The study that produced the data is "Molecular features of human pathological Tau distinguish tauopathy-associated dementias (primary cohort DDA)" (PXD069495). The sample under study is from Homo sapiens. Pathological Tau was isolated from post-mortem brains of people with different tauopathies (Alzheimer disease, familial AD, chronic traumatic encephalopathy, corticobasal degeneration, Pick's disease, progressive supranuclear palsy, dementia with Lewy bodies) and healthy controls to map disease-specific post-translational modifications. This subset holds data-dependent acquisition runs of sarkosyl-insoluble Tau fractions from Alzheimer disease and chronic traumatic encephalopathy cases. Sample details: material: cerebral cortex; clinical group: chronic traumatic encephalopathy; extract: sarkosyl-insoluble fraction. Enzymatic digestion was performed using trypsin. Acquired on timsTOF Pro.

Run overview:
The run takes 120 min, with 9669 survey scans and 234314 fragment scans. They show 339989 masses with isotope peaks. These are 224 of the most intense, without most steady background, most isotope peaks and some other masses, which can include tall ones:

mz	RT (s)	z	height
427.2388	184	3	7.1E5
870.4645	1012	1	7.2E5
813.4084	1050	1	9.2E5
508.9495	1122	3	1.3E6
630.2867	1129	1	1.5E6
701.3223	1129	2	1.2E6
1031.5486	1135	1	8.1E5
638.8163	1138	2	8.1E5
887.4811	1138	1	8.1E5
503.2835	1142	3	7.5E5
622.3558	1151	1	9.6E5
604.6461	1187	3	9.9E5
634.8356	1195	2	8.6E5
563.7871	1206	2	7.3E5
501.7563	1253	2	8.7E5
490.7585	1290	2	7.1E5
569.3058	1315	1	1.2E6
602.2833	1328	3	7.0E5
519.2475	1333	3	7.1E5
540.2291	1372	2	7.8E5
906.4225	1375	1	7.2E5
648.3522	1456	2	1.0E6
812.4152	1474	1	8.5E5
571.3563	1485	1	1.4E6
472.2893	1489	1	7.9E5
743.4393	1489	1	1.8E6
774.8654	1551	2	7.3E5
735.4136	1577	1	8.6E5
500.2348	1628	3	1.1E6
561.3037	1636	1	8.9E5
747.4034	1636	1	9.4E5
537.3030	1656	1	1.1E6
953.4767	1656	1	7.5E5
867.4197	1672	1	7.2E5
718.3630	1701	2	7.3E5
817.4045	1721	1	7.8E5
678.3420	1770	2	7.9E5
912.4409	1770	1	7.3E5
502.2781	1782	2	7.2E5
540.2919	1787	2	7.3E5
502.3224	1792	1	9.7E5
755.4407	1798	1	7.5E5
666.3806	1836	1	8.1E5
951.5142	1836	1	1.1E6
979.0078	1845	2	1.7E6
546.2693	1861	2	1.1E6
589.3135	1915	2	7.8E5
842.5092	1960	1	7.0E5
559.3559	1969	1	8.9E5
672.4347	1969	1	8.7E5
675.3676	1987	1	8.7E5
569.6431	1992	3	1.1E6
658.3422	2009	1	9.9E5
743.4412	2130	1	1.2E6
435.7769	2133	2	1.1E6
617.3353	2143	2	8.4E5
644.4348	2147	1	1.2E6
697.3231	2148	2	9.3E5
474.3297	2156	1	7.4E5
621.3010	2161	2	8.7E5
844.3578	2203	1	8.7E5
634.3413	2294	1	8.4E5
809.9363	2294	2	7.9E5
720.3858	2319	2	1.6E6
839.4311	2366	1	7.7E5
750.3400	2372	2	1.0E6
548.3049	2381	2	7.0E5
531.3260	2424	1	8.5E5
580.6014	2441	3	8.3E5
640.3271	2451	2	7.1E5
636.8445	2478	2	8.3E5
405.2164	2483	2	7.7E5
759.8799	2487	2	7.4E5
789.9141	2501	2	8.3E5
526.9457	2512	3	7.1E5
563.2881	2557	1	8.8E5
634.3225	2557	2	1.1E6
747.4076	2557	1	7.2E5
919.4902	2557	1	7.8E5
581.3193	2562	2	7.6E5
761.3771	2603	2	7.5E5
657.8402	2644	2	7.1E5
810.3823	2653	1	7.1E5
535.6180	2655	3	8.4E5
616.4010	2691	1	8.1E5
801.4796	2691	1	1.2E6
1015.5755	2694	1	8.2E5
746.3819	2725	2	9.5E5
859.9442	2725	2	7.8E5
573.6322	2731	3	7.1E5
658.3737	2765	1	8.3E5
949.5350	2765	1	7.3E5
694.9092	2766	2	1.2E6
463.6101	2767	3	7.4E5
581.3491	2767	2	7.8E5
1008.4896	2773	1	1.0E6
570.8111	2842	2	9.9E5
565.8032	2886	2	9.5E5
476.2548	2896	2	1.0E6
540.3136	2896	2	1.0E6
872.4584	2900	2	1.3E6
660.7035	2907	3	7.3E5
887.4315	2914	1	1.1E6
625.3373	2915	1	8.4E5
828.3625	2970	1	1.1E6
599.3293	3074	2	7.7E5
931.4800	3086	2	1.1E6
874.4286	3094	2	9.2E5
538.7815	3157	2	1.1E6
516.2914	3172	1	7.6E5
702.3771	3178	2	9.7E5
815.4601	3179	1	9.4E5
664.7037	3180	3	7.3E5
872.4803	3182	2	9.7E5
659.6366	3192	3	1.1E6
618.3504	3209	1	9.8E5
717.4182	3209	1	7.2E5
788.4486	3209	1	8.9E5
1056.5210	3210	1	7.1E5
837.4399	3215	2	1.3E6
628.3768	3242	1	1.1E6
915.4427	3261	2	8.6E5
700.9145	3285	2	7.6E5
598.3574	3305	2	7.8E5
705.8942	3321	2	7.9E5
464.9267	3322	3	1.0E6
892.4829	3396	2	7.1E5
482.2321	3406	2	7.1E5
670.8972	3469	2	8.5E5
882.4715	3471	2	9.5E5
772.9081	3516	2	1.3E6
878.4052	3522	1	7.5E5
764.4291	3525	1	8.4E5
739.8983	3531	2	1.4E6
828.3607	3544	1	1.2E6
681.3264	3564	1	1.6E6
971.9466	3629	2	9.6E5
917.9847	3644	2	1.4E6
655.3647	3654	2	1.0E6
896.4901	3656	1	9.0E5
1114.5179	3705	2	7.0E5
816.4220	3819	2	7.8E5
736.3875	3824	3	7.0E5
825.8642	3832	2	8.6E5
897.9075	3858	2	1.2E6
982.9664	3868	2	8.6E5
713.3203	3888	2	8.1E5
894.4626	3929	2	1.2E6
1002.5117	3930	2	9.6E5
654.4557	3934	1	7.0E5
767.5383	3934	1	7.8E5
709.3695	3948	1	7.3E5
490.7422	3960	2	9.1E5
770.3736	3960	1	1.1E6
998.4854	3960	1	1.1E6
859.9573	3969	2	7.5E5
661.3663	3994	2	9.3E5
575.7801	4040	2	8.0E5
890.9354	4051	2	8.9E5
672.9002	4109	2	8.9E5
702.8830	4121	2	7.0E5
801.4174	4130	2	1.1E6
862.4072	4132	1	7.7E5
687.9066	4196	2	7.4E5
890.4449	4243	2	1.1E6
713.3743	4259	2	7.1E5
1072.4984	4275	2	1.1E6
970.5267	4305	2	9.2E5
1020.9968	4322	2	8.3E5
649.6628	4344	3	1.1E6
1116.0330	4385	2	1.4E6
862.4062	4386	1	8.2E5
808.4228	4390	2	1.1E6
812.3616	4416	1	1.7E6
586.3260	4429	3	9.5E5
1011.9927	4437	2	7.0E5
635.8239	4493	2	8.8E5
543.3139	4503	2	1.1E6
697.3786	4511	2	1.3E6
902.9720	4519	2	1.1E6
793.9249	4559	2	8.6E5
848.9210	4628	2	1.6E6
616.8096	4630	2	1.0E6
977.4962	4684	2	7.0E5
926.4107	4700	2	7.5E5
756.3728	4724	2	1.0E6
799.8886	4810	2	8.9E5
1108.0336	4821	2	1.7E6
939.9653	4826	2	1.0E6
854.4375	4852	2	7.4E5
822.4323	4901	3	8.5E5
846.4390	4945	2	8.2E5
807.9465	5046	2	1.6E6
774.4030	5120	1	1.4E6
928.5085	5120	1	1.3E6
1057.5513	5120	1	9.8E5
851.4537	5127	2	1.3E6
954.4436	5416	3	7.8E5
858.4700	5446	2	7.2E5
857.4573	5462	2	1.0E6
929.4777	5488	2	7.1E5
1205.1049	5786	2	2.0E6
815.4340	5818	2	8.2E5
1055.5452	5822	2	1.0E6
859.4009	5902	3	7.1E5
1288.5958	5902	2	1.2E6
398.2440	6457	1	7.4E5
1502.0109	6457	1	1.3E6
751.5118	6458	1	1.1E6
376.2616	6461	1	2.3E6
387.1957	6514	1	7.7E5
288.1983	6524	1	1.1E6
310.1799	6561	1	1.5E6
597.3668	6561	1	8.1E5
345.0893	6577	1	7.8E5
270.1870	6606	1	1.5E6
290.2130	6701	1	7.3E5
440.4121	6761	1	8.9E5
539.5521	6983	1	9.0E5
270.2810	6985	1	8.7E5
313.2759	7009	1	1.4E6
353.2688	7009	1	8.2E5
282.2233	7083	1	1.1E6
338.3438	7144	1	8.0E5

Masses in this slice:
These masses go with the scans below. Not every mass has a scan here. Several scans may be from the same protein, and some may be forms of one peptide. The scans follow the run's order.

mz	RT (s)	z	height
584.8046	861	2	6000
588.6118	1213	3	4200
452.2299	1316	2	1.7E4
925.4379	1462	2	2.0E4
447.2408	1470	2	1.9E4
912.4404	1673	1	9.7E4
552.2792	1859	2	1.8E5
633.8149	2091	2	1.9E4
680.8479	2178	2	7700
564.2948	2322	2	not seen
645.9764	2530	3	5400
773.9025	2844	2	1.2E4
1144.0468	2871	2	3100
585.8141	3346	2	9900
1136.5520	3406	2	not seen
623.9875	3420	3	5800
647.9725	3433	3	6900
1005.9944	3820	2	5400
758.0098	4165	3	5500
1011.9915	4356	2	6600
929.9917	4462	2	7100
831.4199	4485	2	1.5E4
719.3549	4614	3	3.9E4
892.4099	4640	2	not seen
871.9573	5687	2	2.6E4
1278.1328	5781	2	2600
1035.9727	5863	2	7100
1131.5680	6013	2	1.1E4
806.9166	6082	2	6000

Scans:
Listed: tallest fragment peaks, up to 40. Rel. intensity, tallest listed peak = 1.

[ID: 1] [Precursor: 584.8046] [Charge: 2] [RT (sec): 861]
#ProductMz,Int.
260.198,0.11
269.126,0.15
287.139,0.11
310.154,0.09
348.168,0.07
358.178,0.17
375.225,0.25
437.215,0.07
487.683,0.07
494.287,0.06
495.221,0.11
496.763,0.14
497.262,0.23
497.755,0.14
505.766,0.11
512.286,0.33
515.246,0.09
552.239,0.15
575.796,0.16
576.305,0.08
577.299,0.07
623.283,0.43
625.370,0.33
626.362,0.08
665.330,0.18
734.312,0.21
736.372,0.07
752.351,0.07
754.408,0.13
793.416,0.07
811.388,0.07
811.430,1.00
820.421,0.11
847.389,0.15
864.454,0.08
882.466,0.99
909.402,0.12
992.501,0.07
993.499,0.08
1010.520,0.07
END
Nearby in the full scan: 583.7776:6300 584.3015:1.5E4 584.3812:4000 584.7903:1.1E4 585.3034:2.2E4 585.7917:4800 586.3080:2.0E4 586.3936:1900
What each peak is: {"811.430": "y7", "882.466": "y8", "625.370": "y5", "512.286": "y4", "375.225": "y3", "497.262": "y9-NH3 2+", "358.178": "b4", "575.796": "parent-H2O 2+", "269.126": "b3-H2O", "496.763": "y9-H2O 2+", "754.408": "y6", "909.402": "b9", "505.766": "y9 2+", "260.198": "y2", "495.221": "internal EIHD", "287.139": "b3", "993.499": "y9-NH3", "864.454": "y8-H2O", "1010.520": "y9", "793.416": "y7-H2O", "437.215": "internal GEIH", "992.501": "y9-H2O"}
Proposed peptide: GTQAGEIHDLK
Estimated confidence: 99%
Lower-ranked matches: none
Protein: ELKS/Rab6-interacting/CAST family member 1 (ERC1, Q8IUD2)

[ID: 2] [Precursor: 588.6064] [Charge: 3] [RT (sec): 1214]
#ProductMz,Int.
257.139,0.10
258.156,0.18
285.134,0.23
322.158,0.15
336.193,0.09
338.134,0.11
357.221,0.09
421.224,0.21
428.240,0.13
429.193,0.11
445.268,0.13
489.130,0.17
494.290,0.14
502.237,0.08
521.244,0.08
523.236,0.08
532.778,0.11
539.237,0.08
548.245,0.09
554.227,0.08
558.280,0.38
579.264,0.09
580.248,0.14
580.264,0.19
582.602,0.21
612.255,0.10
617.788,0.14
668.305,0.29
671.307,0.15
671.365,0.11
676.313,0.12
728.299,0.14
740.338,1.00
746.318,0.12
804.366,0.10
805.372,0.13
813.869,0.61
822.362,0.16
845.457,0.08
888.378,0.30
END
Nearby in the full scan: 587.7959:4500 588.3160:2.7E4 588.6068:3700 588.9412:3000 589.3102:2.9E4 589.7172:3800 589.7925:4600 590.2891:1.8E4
What each peak is: {"740.338": "y14 2+", "813.869": "y15 2+", "888.378": "y8-NH3", "668.305": "y12 2+", "285.134": "b2", "582.602": "parent-H2O 3+", "617.788": "y11 2+", "728.299": "b7-H2O", "445.268": "y4", "805.372": "y15-NH3 2+", "428.240": "y4-NH3", "746.318": "b7", "429.193": "b4", "257.139": "a2", "804.366": "y7"}
Proposed peptide: HFGSTESITDEDGGRR
Estimated confidence: 90%
Lower-ranked matches: none
Protein: Microtubule-associated serine/threonine-protein kinase 1 (MAST1, Q9Y2H9)

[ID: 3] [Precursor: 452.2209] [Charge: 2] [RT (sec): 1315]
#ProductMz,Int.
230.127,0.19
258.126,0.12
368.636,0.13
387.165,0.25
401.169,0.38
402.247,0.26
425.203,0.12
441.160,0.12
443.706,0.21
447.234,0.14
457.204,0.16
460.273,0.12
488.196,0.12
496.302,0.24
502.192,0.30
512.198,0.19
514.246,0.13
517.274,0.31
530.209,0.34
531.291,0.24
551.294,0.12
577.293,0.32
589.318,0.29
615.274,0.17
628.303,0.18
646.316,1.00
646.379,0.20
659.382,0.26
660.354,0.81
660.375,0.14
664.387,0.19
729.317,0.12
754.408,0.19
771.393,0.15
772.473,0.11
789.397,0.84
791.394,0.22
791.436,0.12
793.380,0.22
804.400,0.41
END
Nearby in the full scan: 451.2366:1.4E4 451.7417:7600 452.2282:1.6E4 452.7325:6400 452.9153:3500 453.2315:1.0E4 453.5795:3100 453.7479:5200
What each peak is: none made
Proposed peptide: no confident match

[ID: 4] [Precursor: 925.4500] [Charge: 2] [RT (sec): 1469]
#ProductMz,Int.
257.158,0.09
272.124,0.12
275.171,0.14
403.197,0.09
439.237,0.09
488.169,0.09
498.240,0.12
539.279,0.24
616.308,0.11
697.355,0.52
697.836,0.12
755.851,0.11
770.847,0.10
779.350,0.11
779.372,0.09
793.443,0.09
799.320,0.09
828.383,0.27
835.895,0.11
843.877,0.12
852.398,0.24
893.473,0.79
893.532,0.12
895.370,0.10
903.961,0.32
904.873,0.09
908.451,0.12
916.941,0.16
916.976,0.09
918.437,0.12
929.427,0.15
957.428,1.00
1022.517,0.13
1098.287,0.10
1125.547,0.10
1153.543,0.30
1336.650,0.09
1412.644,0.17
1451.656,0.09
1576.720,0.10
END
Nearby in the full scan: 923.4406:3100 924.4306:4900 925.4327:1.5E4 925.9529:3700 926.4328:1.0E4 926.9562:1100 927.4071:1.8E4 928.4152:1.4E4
What each peak is: {"957.428": "b8", "893.473": "y8", "697.355": "y6", "1153.543": "b10", "828.383": "b7", "852.398": "b15 2+", "539.279": "y4", "1412.644": "b13", "916.941": "parent-NH3 2+", "929.427": "a8", "275.171": "y2", "1022.517": "y9", "697.836": "b13-H2O 2+", "843.877": "b15-NH3 2+", "1125.547": "a10", "779.372": "b14-H2O 2+", "1336.650": "y12", "257.158": "y2-H2O", "1451.656": "y13"}
Proposed peptide: LREDENAEPVGTTYQK
Estimated confidence: 99%
Lower-ranked matches: none
Protein: Drebrin (DBN1, Q16643)

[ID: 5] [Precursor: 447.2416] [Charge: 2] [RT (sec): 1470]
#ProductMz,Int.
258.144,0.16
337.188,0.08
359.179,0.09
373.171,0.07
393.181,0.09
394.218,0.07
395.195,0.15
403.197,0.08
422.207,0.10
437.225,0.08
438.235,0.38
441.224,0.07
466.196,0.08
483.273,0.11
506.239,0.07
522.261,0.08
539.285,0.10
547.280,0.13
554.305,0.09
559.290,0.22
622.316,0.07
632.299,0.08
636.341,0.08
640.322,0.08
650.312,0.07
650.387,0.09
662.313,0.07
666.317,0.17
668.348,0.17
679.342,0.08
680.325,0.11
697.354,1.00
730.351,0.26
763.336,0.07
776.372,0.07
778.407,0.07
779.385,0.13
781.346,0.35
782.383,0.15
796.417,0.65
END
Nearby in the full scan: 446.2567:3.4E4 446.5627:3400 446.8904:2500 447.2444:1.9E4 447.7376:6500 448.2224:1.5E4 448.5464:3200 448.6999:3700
What each peak is: {"697.354": "y6", "796.417": "y7", "438.235": "y3", "730.351": "b7-NH3", "258.144": "y2-NH3", "779.385": "y7-NH3", "680.325": "y6-NH3", "539.285": "y4", "640.322": "y5", "522.261": "y4-NH3", "679.342": "y6-H2O", "337.188": "b4-H2O", "622.316": "y5-H2O", "778.407": "y7-H2O"}
Proposed peptide: PVGTTYQK
Estimated confidence: 99%
Lower-ranked matches: none
Protein: Drebrin (DBN1, Q16643)

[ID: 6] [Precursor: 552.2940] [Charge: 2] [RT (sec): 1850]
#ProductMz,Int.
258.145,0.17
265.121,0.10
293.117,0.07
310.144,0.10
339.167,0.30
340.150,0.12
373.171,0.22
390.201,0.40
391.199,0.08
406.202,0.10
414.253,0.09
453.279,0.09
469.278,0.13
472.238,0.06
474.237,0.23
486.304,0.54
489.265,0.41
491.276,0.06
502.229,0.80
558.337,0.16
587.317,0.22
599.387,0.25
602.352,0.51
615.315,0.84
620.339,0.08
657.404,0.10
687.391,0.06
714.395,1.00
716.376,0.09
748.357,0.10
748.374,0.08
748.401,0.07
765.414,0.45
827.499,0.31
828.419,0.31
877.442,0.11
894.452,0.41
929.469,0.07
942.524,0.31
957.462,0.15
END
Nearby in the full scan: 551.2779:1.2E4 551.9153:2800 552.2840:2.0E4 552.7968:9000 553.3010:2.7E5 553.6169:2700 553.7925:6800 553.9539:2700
What each peak is: none made
Proposed peptide: no confident match

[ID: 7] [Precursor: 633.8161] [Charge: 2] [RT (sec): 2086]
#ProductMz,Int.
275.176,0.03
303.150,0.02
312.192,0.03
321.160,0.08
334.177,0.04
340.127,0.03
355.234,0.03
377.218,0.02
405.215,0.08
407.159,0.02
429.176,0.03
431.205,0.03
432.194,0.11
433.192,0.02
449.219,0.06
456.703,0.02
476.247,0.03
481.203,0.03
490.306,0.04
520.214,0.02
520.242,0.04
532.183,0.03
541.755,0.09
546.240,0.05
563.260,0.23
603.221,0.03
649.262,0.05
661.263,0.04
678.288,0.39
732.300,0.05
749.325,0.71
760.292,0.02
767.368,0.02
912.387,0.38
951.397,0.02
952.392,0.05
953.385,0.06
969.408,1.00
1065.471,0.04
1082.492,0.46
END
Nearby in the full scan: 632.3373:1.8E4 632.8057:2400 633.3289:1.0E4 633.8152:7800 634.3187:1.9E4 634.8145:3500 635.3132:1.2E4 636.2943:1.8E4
What each peak is: {"969.408": "y8", "749.325": "y6", "1082.492": "y9", "678.288": "y5", "912.387": "y7", "563.260": "y4", "432.194": "y3-NH3", "541.755": "y9 2+", "321.160": "y2", "405.215": "internal LGYA", "449.219": "y3", "952.392": "y8-NH3", "546.240": "y4-NH3", "732.300": "y6-NH3", "334.177": "internal LGY", "661.263": "y5-NH3", "1065.471": "y9-NH3", "355.234": "b4", "532.183": "internal DNQC[Propionamide]", "429.176": "internal ADNQ", "431.205": "y3-H2O", "303.150": "y2-H2O", "951.397": "y8-H2O", "407.159": "internal GYAD"}
Proposed peptide: ALLGYADNQC[Propionamide]K
Estimated confidence: 99%
Lower-ranked matches: none
Protein: Glyoxalase domain-containing protein 4 (GLOD4, Q9HC38)

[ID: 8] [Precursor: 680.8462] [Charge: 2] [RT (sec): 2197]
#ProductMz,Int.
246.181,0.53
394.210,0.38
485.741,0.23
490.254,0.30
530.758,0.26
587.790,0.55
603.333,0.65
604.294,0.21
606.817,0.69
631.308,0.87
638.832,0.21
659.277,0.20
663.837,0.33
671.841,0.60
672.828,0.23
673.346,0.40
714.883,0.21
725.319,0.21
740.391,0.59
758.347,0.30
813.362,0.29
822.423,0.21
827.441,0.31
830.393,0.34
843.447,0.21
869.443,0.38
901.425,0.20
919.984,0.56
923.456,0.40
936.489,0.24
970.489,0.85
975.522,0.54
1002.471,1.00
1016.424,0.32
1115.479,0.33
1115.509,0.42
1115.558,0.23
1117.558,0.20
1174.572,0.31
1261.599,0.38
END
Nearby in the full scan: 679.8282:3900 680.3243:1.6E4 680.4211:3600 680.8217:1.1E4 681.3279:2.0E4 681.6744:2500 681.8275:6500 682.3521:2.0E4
What each peak is: {"631.308": "y11 2+", "970.489": "y8", "603.333": "y5", "671.841": "parent-H2O 2+", "740.391": "y6", "587.790": "y10 2+", "246.181": "y2", "1115.509": "b10", "1261.599": "y11", "869.443": "y7", "1174.572": "y10", "490.254": "y4", "758.347": "b7", "485.741": "y8 2+", "1117.558": "y9"}
Proposed peptide: VSGFTEHIEDVK
Estimated confidence: 99%
Lower-ranked matches: none
Protein: Beta-chimaerin (CHN2, P52757)

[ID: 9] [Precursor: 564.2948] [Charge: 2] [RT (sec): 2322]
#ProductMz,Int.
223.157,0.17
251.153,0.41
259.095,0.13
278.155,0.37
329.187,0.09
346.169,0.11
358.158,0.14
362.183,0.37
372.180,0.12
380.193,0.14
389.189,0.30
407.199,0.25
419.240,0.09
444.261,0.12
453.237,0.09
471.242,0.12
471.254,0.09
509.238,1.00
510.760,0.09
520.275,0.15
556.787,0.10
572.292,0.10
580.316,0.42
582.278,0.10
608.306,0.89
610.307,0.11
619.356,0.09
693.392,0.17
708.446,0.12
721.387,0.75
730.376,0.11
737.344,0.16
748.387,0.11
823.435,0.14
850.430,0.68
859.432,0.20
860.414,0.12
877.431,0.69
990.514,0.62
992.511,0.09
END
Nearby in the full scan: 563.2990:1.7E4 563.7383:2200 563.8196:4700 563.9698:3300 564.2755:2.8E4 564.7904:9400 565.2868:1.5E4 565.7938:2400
What each peak is: {"509.238": "b4", "608.306": "b5", "721.387": "b6", "877.431": "y7", "850.430": "b7", "990.514": "y8", "251.153": "b2", "278.155": "y2", "362.183": "b3-H2O", "389.189": "y3-H2O", "407.199": "y3", "859.432": "y7-H2O", "223.157": "a2", "693.392": "a6", "520.275": "y4", "380.193": "b3", "358.158": "internal EEV", "471.242": "internal LEEV", "860.414": "y7-NH3", "730.376": "y6-H2O", "748.387": "y6", "619.356": "y5"}
Proposed peptide: HLEEVLEMK
Estimated confidence: 99%
Lower-ranked matches: none
Protein: ELKS/Rab6-interacting/CAST family member 1 (ERC1, Q8IUD2)

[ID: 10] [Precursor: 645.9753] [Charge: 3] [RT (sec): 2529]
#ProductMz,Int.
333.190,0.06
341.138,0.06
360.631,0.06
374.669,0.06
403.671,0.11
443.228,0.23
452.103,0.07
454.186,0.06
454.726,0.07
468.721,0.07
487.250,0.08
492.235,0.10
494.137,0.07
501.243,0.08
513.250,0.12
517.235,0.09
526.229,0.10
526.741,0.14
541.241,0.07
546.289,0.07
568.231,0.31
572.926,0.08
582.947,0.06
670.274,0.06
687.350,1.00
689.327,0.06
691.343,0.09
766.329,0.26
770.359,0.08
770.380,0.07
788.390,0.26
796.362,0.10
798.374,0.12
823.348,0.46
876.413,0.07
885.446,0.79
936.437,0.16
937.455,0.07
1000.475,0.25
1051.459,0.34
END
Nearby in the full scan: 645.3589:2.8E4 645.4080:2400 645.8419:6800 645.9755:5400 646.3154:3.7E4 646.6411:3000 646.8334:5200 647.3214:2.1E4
What each peak is: {"687.350": "y5", "885.446": "y7", "823.348": "b8", "1051.459": "b10", "568.231": "b5", "788.390": "y6", "766.329": "b7", "1000.475": "y8", "443.228": "y7 2+", "936.437": "b9", "403.671": "b8-NH3 2+", "492.235": "y8-NH3 2+", "526.229": "b10 2+", "517.235": "b10-H2O 2+", "770.380": "y6-H2O", "468.721": "b9 2+", "541.241": "internal PEQW", "333.190": "y2", "374.669": "b7-H2O 2+", "454.186": "b4"}
Proposed peptide: AC[Propionamide]AHNPTGIDPTPEQWK
Estimated confidence: 99%
Lower-ranked matches: none
Protein: Aspartate aminotransferase, cytoplasmic (GOT1, P17174)

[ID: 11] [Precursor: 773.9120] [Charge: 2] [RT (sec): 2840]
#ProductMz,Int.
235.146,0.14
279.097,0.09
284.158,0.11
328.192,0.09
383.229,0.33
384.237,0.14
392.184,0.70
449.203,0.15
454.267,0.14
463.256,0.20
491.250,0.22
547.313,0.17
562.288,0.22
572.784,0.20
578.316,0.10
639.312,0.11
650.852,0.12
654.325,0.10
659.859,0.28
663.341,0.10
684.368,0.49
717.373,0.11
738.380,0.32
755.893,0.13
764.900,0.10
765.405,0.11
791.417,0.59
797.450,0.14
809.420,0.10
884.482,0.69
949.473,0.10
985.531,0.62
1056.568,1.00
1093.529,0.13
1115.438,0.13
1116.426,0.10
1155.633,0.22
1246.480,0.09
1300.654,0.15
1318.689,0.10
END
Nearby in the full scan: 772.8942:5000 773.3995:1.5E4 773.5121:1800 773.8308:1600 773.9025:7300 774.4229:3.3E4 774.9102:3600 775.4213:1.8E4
What each peak is: {"1056.568": "y10", "392.184": "b3", "884.482": "y8", "985.531": "y9", "684.368": "y6", "659.859": "y12 2+", "1155.633": "y11", "562.288": "b5", "491.250": "b4", "463.256": "a4", "547.313": "y5", "449.203": "internal DYVA", "797.450": "y7", "650.852": "y12-H2O 2+", "765.405": "parent-NH3 2+", "717.373": "y13 2+", "578.316": "y11 2+", "663.341": "b6", "1318.689": "y12", "764.900": "parent-H2O 2+", "279.097": "internal DY"}
Proposed peptide: LDYVATSIHEAVTK
Estimated confidence: 99%
Lower-ranked matches: none
Protein: Aspartate aminotransferase, cytoplasmic (GOT1, P17174)

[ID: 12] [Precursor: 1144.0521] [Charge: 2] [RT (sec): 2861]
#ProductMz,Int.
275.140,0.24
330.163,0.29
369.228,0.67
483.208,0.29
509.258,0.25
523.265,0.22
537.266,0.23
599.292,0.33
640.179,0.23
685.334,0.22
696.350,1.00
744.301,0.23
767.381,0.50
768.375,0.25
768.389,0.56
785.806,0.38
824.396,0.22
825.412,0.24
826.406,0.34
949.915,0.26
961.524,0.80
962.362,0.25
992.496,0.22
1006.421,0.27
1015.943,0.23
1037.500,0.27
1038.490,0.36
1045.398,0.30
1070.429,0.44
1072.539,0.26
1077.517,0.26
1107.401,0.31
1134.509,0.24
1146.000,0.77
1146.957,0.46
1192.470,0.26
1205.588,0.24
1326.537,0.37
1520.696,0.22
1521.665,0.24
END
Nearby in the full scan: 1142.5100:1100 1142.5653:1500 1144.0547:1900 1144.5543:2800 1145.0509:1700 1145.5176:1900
What each peak is: {"696.350": "b7", "961.524": "y9", "369.228": "y3", "767.381": "b8", "1037.500": "y19 2+", "1072.539": "y10-H2O", "824.396": "b9", "1520.696": "b15"}
Proposed peptide: AAAPQAWAGPM[Oxidation]EEPPQAQAPPR
Estimated confidence: 90%
Lower-ranked matches: none
Protein: Drebrin (DBN1, Q16643)

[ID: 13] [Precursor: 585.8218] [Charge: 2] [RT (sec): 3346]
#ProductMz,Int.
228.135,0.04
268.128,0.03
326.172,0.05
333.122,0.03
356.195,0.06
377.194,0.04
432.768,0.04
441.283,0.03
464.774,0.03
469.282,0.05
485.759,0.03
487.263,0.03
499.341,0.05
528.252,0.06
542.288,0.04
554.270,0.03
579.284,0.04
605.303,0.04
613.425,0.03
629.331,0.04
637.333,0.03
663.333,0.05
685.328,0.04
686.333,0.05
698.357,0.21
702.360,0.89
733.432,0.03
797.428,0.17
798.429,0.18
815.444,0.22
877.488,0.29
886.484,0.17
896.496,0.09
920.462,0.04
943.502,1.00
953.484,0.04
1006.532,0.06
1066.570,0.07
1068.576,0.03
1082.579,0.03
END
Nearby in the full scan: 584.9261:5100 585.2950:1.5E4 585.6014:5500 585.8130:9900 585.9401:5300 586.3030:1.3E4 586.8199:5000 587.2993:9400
What each peak is: {"943.502": "y9", "702.360": "y6", "815.444": "y7", "798.429": "y7-NH3", "886.484": "y8", "797.428": "y7-H2O", "528.252": "internal PVEMA", "356.195": "b4", "469.282": "b5", "326.172": "internal PVE", "228.135": "b2", "377.194": "y3", "685.328": "y6-NH3", "605.303": "y5", "268.128": "b3-NH3", "441.283": "a5"}
Proposed peptide: NIGALPVEMAR
Estimated confidence: 99%
Lower-ranked matches: none
Protein: Microtubule-associated serine/threonine-protein kinase 1 (MAST1, Q9Y2H9)

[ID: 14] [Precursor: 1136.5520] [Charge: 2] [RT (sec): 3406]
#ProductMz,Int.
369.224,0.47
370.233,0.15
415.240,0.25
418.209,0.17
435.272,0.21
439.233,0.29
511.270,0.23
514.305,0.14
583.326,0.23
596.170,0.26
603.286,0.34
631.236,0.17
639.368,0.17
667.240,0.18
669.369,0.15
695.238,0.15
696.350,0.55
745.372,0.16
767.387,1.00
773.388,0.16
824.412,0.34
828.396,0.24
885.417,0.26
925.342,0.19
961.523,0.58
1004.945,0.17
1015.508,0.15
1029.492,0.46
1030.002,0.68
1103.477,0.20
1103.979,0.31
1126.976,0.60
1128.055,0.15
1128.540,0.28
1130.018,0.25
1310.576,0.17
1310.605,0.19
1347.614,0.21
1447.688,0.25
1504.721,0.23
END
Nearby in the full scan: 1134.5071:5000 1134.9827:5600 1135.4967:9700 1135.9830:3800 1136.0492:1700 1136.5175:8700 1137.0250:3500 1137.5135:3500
What each peak is: {"767.387": "b8", "1030.002": "y19 2+ isotope", "961.523": "y9", "696.350": "b7", "369.224": "y3", "1029.492": "y19 2+", "824.412": "b9", "439.233": "b5", "1447.688": "y13", "1504.721": "y14", "639.368": "y6", "1310.576": "b13"}
Proposed peptide: AAAPQAWAGPMEEPPQAQAPPR with an M+1 precursor
Estimated confidence: 70%
Lower-ranked matches: none
Protein: Drebrin (DBN1, Q16643), if the peptide is right

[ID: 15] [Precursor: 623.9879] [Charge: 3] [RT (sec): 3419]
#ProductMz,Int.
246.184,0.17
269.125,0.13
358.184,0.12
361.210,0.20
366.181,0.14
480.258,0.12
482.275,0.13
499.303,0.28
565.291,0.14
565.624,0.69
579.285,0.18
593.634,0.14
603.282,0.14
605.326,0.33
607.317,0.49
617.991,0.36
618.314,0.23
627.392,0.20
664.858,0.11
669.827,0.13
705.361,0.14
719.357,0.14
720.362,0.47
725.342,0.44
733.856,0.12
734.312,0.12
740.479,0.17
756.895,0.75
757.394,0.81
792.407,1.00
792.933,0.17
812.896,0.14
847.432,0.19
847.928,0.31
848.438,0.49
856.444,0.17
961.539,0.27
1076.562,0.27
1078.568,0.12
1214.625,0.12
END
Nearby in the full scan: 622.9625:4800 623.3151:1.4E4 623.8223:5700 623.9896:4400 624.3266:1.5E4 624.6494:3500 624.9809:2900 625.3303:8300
Compared with scan 1, this peptide measures about 701.35 Da heavier. Moved by the same mass, divided by the ion's charge: that scan's y2 to 961.539 (y8 here), y3 to 1076.562 (y9 here), y9 2+ to 856.444 (y15 2+ here).
What each peak is: {"792.407": "y14 2+", "757.394": "y13 2+ isotope", "756.895": "y13 2+", "607.317": "y10 2+", "848.438": "y7", "720.362": "y6", "617.991": "parent-H2O 3+", "605.326": "y5", "847.928": "y15-NH3 2+", "961.539": "y8", "1076.562": "y9", "618.314": "parent-NH3 3+", "361.210": "y3", "847.432": "y15-H2O 2+", "856.444": "y15 2+", "246.184": "y2", "366.181": "internal IHD", "812.896": "b15 2+", "269.125": "b3-H2O"}
Proposed peptide: GTQAGEIHDLKDMLDVK
Estimated confidence: 99%
Lower-ranked matches: none
Protein: ELKS/Rab6-interacting/CAST family member 1 (ERC1, Q8IUD2)

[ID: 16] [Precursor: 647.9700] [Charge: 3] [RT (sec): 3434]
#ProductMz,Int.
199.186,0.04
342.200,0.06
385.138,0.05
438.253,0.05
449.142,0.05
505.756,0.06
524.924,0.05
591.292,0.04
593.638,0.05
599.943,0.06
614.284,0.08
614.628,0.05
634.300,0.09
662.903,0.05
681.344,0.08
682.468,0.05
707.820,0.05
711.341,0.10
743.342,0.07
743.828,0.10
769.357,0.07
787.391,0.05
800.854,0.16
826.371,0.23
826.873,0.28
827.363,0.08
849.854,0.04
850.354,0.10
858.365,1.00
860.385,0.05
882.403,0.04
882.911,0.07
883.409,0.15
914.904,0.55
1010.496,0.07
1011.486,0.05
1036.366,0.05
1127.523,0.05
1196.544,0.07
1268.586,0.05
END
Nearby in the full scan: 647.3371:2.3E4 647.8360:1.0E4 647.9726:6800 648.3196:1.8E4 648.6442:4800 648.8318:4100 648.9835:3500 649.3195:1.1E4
What each peak is: {"858.365": "y15 2+", "914.904": "y16 2+", "826.873": "y15-CH4SO 2+ isotope", "826.371": "y15-CH4SO 2+", "800.854": "y14 2+", "711.341": "y13-CH4SO 2+", "634.300": "y11 2+", "1010.496": "y8", "743.342": "y13 2+", "882.911": "y16-CH4SO 2+", "1196.544": "y10", "342.200": "b3", "505.756": "y8 2+", "707.820": "y12 2+", "849.854": "y15-NH3 2+", "882.403": "y7"}
Proposed peptide: LLDDAM[Oxidation]AADKSDEWFAK
Estimated confidence: 99%
Lower-ranked matches: none
Protein: Glyoxalase domain-containing protein 4 (GLOD4, Q9HC38)

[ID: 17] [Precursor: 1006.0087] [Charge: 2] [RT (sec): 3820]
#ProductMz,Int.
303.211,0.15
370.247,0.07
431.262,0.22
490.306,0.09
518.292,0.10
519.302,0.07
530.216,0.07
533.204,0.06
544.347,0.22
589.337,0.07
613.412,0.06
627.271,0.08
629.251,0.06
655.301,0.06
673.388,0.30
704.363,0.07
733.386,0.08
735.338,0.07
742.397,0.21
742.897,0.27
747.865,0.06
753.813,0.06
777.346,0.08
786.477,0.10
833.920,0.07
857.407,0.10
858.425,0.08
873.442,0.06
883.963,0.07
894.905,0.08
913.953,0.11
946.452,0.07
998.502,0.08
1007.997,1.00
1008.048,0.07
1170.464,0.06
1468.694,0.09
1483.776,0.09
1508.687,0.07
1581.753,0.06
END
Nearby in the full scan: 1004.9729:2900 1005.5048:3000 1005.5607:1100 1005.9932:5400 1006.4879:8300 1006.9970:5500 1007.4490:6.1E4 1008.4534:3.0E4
What each peak is: {"673.388": "y6", "544.347": "y5", "431.262": "y4", "913.953": "y16 2+", "786.477": "y7", "857.407": "y15 2+", "518.292": "b5", "490.306": "a5", "589.337": "b6", "704.363": "b7", "946.452": "b9"}
Proposed peptide: ALLGYADNQC[Trioxidation]KLELQGVK
Estimated confidence: 85%
Lower-ranked matches: none
Protein: Glyoxalase domain-containing protein 4 (GLOD4, Q9HC38)

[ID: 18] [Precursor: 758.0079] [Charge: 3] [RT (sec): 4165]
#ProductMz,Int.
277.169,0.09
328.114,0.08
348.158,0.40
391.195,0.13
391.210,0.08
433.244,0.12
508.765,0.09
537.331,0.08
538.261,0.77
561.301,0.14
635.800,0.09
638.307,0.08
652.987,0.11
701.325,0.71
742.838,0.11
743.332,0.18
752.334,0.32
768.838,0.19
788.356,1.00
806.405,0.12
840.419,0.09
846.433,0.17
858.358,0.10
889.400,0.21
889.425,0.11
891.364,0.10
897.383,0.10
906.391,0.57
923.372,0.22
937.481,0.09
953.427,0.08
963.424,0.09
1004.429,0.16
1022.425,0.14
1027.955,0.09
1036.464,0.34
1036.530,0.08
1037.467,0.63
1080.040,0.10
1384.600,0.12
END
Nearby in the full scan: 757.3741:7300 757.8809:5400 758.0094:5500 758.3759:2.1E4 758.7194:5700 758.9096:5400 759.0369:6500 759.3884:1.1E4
What each peak is: {"788.356": "y6", "538.261": "y4", "701.325": "y5", "906.391": "y15 2+", "348.158": "b3", "1036.464": "y17 2+", "752.334": "parent-NH3 3+", "889.400": "y7", "1004.429": "y8", "391.195": "y3", "742.838": "b13 2+", "897.383": "y15-H2O 2+", "1027.955": "y17-NH3 2+", "937.481": "b8"}
Proposed peptide: AEFIPHLESEDDTSYFDTR
Estimated confidence: 99%
Lower-ranked matches: none
Protein: Microtubule-associated serine/threonine-protein kinase 1 (MAST1, Q9Y2H9)

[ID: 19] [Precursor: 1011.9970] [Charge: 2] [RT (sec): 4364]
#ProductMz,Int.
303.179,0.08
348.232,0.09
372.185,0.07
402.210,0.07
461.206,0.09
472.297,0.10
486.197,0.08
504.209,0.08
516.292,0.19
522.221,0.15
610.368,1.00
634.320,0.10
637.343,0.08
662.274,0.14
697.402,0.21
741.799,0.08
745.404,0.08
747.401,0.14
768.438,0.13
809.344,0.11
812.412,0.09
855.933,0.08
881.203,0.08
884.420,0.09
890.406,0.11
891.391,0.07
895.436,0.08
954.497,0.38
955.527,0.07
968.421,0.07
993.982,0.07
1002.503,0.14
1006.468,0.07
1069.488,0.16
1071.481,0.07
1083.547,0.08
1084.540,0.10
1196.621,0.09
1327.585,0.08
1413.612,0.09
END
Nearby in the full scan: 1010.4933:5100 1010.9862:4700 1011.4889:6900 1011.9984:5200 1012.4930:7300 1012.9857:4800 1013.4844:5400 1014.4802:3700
What each peak is: {"610.368": "y6", "954.497": "y10", "697.402": "y7", "1069.488": "b10", "522.221": "b5", "662.274": "b7-H2O", "768.438": "y8", "809.344": "b8-H2O", "1413.612": "b14", "1196.621": "y12", "504.209": "b5-H2O", "303.179": "y3", "1083.547": "y11"}
Proposed peptide: FSASEASFLEGEASPPLGAR
Estimated confidence: 90%
Lower-ranked matches: none
Protein: Microtubule-associated serine/threonine-protein kinase 1 (MAST1, Q9Y2H9)

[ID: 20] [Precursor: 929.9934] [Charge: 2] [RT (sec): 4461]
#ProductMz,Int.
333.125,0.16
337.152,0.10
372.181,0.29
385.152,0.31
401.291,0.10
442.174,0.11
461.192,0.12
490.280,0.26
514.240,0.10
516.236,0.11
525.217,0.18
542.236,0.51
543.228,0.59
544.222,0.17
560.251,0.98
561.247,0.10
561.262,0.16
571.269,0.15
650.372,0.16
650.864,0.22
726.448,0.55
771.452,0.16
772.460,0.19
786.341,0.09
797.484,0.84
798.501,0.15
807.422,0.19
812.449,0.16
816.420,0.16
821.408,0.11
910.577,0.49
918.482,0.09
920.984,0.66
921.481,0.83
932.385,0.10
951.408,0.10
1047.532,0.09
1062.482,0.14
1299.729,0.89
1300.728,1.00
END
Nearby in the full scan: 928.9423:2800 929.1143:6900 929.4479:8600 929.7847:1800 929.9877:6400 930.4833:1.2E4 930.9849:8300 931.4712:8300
What each peak is: {"1300.728": "y11 isotope", "560.251": "b5", "1299.729": "y11", "797.484": "y7", "921.481": "parent-NH3 2+", "920.984": "parent-H2O 2+", "543.228": "b5-NH3", "726.448": "y6", "542.236": "b5-H2O", "910.577": "y8", "385.152": "b3-NH3", "807.422": "y14-H2O 2+", "816.420": "y14 2+", "650.372": "y11 2+", "1062.482": "b9", "442.174": "b4-NH3", "401.291": "y3", "932.385": "b8-NH3", "786.341": "b7"}
Proposed peptide: QVC[Propionamide]GTPEYIAPEVILR
Estimated confidence: 90%
Lower-ranked matches: none
Protein: Microtubule-associated serine/threonine-protein kinase 1 (MAST1, Q9Y2H9) (or a close relative)

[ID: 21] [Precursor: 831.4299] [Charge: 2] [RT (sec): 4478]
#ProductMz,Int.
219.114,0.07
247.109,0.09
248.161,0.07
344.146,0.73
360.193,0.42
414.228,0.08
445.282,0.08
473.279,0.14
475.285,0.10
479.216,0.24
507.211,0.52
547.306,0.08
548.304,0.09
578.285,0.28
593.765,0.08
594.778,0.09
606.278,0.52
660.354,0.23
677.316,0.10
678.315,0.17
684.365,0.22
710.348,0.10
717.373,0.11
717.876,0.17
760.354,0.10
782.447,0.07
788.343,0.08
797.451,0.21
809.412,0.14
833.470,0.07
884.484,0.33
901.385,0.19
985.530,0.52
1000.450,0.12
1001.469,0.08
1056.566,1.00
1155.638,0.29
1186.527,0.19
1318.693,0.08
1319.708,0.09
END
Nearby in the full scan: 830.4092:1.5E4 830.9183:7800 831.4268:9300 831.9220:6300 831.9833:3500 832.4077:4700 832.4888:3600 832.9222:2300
Compared with scan 11, the neutral mass is about 115.04 Da heavier. The peaks in common include that scan's y6, y7, y8, y9, y10, y11, y12 and y13 2+. Shifted by that mass: that scan's b3 to 507.211 (b4 here), b4 to 606.278 (b5 here), b5 to 677.316 (b6 here).
What each peak is: {"1056.566": "y10", "344.146": "b3", "606.278": "b5", "507.211": "b4", "985.530": "y9", "884.484": "y8", "1155.638": "y11", "578.285": "a5", "479.216": "a4", "684.365": "y6", "797.451": "y7", "717.876": "y13 2+ isotope", "717.373": "y13 2+", "760.354": "b7-H2O", "677.316": "b6", "1319.708": "y12 isotope", "547.306": "y5", "1318.693": "y12", "248.161": "y2"}
Proposed peptide: N[Deamidated]LDYVATSIHEAVTK
Estimated confidence: 98%
Lower-ranked matches: none
Protein: Aspartate aminotransferase, cytoplasmic (GOT1, P17174)

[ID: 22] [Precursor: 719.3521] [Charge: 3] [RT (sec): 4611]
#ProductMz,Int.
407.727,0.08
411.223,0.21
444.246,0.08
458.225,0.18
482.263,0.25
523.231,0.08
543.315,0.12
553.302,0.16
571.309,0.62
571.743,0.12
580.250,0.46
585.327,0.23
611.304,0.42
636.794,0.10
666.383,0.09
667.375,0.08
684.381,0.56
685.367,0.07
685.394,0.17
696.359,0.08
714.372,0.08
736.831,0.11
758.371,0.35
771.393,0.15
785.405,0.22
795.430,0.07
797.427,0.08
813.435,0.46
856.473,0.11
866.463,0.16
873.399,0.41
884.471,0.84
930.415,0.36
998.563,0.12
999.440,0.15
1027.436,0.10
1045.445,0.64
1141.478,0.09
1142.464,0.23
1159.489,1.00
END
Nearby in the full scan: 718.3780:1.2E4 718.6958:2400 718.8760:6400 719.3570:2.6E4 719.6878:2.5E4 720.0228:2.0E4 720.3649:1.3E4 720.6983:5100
What each peak is: {"884.471": "y9", "571.309": "y5-NH3", "813.435": "y8", "685.394": "y6", "636.794": "b12 2+"}
Proposed peptide: [Acetyl]-GRVGGM[Oxidation]AQPM[Oxidation]GRAGAPKPMGR
Estimated confidence: 55%
Lower-ranked matches: none
Protein: Isoform 2 of Ribonucleoside-diphosphate reductase subunit M2 (RRM2, P31350-2), if the peptide is right

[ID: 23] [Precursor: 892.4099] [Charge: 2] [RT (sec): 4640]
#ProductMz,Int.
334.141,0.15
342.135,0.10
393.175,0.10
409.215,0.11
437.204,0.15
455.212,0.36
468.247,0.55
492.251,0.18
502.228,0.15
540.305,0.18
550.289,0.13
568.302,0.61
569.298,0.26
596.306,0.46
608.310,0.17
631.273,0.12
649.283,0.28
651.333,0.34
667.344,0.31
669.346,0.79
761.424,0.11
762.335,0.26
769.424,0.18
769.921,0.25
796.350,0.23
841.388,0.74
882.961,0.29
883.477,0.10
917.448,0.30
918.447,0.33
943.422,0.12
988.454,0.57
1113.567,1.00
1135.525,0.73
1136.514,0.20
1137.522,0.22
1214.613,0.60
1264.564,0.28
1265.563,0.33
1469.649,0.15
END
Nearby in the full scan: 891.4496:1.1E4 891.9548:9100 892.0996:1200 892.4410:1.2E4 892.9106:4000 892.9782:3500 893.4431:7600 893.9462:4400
What each peak is: {"841.388": "y7", "1135.525": "y9", "988.454": "y8", "468.247": "y4", "596.306": "y5", "1265.563": "y10 isotope", "667.344": "y6", "649.283": "b6", "1264.564": "y10", "796.350": "b7", "502.228": "b5-H2O", "334.141": "internal EGF", "631.273": "b6-H2O", "943.422": "b8"}
Proposed peptide: VSEGFEFFC[Propionamide]AQSFSK
Estimated confidence: 99%
Lower-ranked matches: none
Protein: Aspartate aminotransferase, cytoplasmic (GOT1, P17174)

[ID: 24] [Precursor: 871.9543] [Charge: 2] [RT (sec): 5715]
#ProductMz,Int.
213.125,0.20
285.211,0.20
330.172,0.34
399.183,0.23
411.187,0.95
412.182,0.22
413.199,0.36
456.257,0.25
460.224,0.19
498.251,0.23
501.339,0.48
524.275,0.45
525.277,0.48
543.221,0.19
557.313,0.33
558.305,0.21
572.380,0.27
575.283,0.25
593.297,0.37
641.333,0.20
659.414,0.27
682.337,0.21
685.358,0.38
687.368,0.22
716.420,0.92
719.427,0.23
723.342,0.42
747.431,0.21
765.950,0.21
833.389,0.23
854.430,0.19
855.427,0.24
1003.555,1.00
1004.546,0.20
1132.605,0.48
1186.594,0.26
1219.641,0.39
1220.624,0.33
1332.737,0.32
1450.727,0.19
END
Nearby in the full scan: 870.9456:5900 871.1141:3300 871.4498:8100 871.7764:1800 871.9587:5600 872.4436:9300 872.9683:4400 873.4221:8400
What each peak is: {"1003.555": "y9", "411.187": "b4", "716.420": "y7", "1132.605": "y10", "501.339": "y4", "524.275": "b5", "1219.641": "y11", "593.297": "b6-H2O", "1332.737": "y12", "572.380": "y5", "659.414": "y6", "1450.727": "b14-H2O"}
Proposed peptide: [Gln->pyro-Glu]-QVAELSEC[Propionamide]IGSALIQK
Estimated confidence: 99%
Lower-ranked matches: none
Protein: Long-chain-fatty-acid--CoA ligase 1 (ACSL1, P33121)

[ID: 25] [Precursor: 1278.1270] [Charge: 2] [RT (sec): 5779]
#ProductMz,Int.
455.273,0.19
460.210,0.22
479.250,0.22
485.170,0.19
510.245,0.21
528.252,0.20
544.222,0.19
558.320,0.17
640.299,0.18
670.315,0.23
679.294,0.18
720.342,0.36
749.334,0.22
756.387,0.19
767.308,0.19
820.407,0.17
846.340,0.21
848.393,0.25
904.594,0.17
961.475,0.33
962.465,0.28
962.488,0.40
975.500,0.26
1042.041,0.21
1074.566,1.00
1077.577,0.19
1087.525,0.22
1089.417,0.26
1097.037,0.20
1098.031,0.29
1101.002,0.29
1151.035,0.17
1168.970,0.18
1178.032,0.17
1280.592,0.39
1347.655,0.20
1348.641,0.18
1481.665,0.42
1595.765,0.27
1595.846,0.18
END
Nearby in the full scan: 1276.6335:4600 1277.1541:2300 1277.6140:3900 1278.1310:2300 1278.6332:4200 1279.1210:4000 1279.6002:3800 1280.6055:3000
What each peak is: {"1074.566": "b11", "1481.665": "y12", "720.342": "b7", "961.475": "b10", "1098.031": "y19-H2O 2+", "848.393": "b9"}
Proposed peptide: VADGMVFGALLPC[Propionamide]EEC[Propionamide]SGQLVFK
Estimated confidence: 60%
Lower-ranked matches: none
Protein: Poly [ADP-ribose] polymerase 1 (PARP1, P09874), if the peptide is right

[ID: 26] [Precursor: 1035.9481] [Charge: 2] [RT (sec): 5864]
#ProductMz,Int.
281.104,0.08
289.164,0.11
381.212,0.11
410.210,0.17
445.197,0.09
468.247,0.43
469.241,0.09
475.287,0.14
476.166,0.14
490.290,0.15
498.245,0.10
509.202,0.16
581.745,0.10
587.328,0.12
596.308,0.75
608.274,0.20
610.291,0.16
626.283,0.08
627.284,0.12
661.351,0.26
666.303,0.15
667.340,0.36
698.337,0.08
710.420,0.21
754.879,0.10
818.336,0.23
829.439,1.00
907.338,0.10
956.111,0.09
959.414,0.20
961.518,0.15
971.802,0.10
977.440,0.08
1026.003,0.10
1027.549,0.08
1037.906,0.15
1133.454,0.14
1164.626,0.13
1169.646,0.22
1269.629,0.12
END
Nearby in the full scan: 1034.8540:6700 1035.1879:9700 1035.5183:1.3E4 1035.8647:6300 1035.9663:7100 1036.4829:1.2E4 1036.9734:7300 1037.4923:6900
Compared with scan 23, the neutral mass is about 287.08 Da heavier. The peaks in common include that scan's y4, y5 and y6.
What each peak is: {"596.308": "y5", "468.247": "y4", "667.340": "y6", "818.336": "y7", "608.274": "b5-H2O", "959.414": "b8", "410.210": "b3", "381.212": "y3", "626.283": "b5"}
Proposed peptide: YFVSEGFEFFC[Trioxidation]AQSFSK
Estimated confidence: 90%
Lower-ranked matches: none
Protein: Aspartate aminotransferase, cytoplasmic (GOT1, P17174)

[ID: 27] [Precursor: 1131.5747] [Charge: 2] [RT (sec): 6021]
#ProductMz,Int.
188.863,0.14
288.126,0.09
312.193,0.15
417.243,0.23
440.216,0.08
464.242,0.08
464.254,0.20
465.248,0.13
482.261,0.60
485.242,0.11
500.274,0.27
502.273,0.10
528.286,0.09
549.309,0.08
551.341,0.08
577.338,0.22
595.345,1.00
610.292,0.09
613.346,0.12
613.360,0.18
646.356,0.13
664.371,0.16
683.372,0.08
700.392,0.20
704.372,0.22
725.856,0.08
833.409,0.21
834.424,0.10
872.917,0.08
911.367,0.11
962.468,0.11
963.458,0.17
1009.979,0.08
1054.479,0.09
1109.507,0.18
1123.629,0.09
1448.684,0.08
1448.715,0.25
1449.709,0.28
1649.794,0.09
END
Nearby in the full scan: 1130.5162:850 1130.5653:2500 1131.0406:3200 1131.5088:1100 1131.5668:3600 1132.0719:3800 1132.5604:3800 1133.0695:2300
What each peak is: {"595.345": "b6-H2O", "482.261": "b5-H2O", "1449.709": "y12 isotope", "500.274": "b5", "1448.715": "y12", "417.243": "y4", "704.372": "y6", "833.409": "y7", "700.392": "b7", "613.360": "b6", "312.193": "b3", "962.468": "y8", "1649.794": "y14"}
Proposed peptide: [Formyl]-IVASTLSNPELFEEWTGNVK
Estimated confidence: 90%
Lower-ranked matches: none
Protein: Aspartate aminotransferase, cytoplasmic (GOT1, P17174)

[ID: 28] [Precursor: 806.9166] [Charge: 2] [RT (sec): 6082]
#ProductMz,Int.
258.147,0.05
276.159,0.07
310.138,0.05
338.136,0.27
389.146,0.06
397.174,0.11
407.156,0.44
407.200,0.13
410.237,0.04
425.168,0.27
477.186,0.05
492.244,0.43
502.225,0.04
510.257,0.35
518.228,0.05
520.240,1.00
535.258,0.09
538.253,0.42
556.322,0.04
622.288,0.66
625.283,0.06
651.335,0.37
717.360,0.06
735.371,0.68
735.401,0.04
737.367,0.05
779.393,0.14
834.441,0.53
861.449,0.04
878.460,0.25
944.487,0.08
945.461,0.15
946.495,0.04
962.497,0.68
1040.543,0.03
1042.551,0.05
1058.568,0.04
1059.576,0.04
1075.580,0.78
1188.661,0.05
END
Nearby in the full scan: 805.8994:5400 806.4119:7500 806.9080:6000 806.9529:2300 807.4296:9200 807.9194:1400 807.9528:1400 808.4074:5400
What each peak is: {"520.240": "b5-H2O", "1075.580": "y9", "735.371": "y6", "962.497": "y8", "622.288": "y5", "834.441": "y7", "407.156": "b4-H2O", "538.253": "b5", "651.335": "b6", "510.257": "a5", "425.168": "b4", "338.136": "b3", "878.460": "b8", "945.461": "y8-NH3", "779.393": "b7", "407.200": "y3", "397.174": "a4", "535.258": "y4", "944.487": "y8-H2O", "276.159": "y2", "717.360": "y6-H2O", "518.228": "y4-NH3", "310.138": "a3", "1188.661": "y10", "258.147": "y2-H2O", "861.449": "b8-NH3", "1059.576": "y9-NH3 isotope", "1058.568": "y9-NH3"}
Proposed peptide: [Glu->pyro-Glu]-EPESILQVLSQMEK
Estimated confidence: 75%
Lower-ranked matches: none
Protein: Aspartate aminotransferase, cytoplasmic (GOT1, P17174), if the peptide is right

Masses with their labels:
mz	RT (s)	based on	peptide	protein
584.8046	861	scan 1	GTQAGEIHDLK	ERC1
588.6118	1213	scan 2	HFGSTESITDEDGGRR	MAST1
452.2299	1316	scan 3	unknown	-
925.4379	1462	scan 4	LREDENAEPVGTTYQK	DBN1
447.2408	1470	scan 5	PVGTTYQK	DBN1
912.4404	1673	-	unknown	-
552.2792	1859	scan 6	unknown	-
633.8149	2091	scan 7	ALLGYADNQC[Propionamide]K	GLOD4
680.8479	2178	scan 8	VSGFTEHIEDVK	CHN2
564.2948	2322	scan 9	HLEEVLEMK	ERC1
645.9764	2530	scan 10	AC[Propionamide]AHNPTGIDPTPEQWK	GOT1
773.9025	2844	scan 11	LDYVATSIHEAVTK	GOT1
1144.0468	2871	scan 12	AAAPQAWAGPM[Oxidation]EEPPQAQAPPR	DBN1
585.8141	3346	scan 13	NIGALPVEMAR	MAST1
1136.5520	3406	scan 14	AAAPQAWAGPMEEPPQAQAPPR with an M+1 precursor (uncertain)	DBN1, if the peptide is right
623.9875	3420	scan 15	GTQAGEIHDLKDMLDVK	ERC1
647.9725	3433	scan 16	LLDDAM[Oxidation]AADKSDEWFAK	GLOD4
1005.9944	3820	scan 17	ALLGYADNQC[Trioxidation]KLELQGVK	GLOD4
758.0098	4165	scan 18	AEFIPHLESEDDTSYFDTR	MAST1
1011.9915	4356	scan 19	FSASEASFLEGEASPPLGAR	MAST1
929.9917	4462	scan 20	QVC[Propionamide]GTPEYIAPEVILR	MAST1 (or a close relative)
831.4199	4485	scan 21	N[Deamidated]LDYVATSIHEAVTK	GOT1
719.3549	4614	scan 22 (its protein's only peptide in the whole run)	[Acetyl]-GRVGGM[Oxidation]AQPM[Oxidation]GRAGAPKPMGR (uncertain)	RRM2, if the peptide is right (rests on one peptide)
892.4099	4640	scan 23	VSEGFEFFC[Propionamide]AQSFSK	GOT1
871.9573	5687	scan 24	[Gln->pyro-Glu]-QVAELSEC[Propionamide]IGSALIQK	ACSL1
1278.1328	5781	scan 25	VADGMVFGALLPC[Propionamide]EEC[Propionamide]SGQLVFK (uncertain)	PARP1, if the peptide is right
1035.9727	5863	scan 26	YFVSEGFEFFC[Trioxidation]AQSFSK	GOT1
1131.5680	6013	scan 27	[Formyl]-IVASTLSNPELFEEWTGNVK	GOT1
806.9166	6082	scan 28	[Glu->pyro-Glu]-EPESILQVLSQMEK (uncertain)	GOT1, if the peptide is right

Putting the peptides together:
- Scans 1, 9 and 15: 3 peptides of ELKS/Rab6-interacting/CAST family member 1 (ERC1, Q8IUD2). These scans cover residues 553-569 and 919-927 of its 1116 residues.
- Scans 2, 13, 18, 19 and 20: 5 peptides of Microtubule-associated serine/threonine-protein kinase 1 (MAST1, Q9Y2H9). These scans cover residues 136-151, 465-475, 546-561, 660-678 and 776-795 of its 1570 residues. 1 of the peptides could also come from a close relative.
- Scans 4, 5 and 12: 3 peptides of Drebrin (DBN1, Q16643). These scans cover residues 150-165 and 391-412 of its 649 residues. Scan 14 may belong here too.
- Scans 7, 16 and 17: 3 peptides of Glyoxalase domain-containing protein 4 (GLOD4, Q9HC38). These scans cover residues 188-205 and 289-305 of its 313 residues.
- Scans 10, 11, 21, 23, 26 and 27: 6 peptides of Aspartate aminotransferase, cytoplasmic (GOT1, P17174). These scans cover residues 191-207, 243-259, 306-325 and 397-411 of its 413 residues. Scan 28 may belong here too.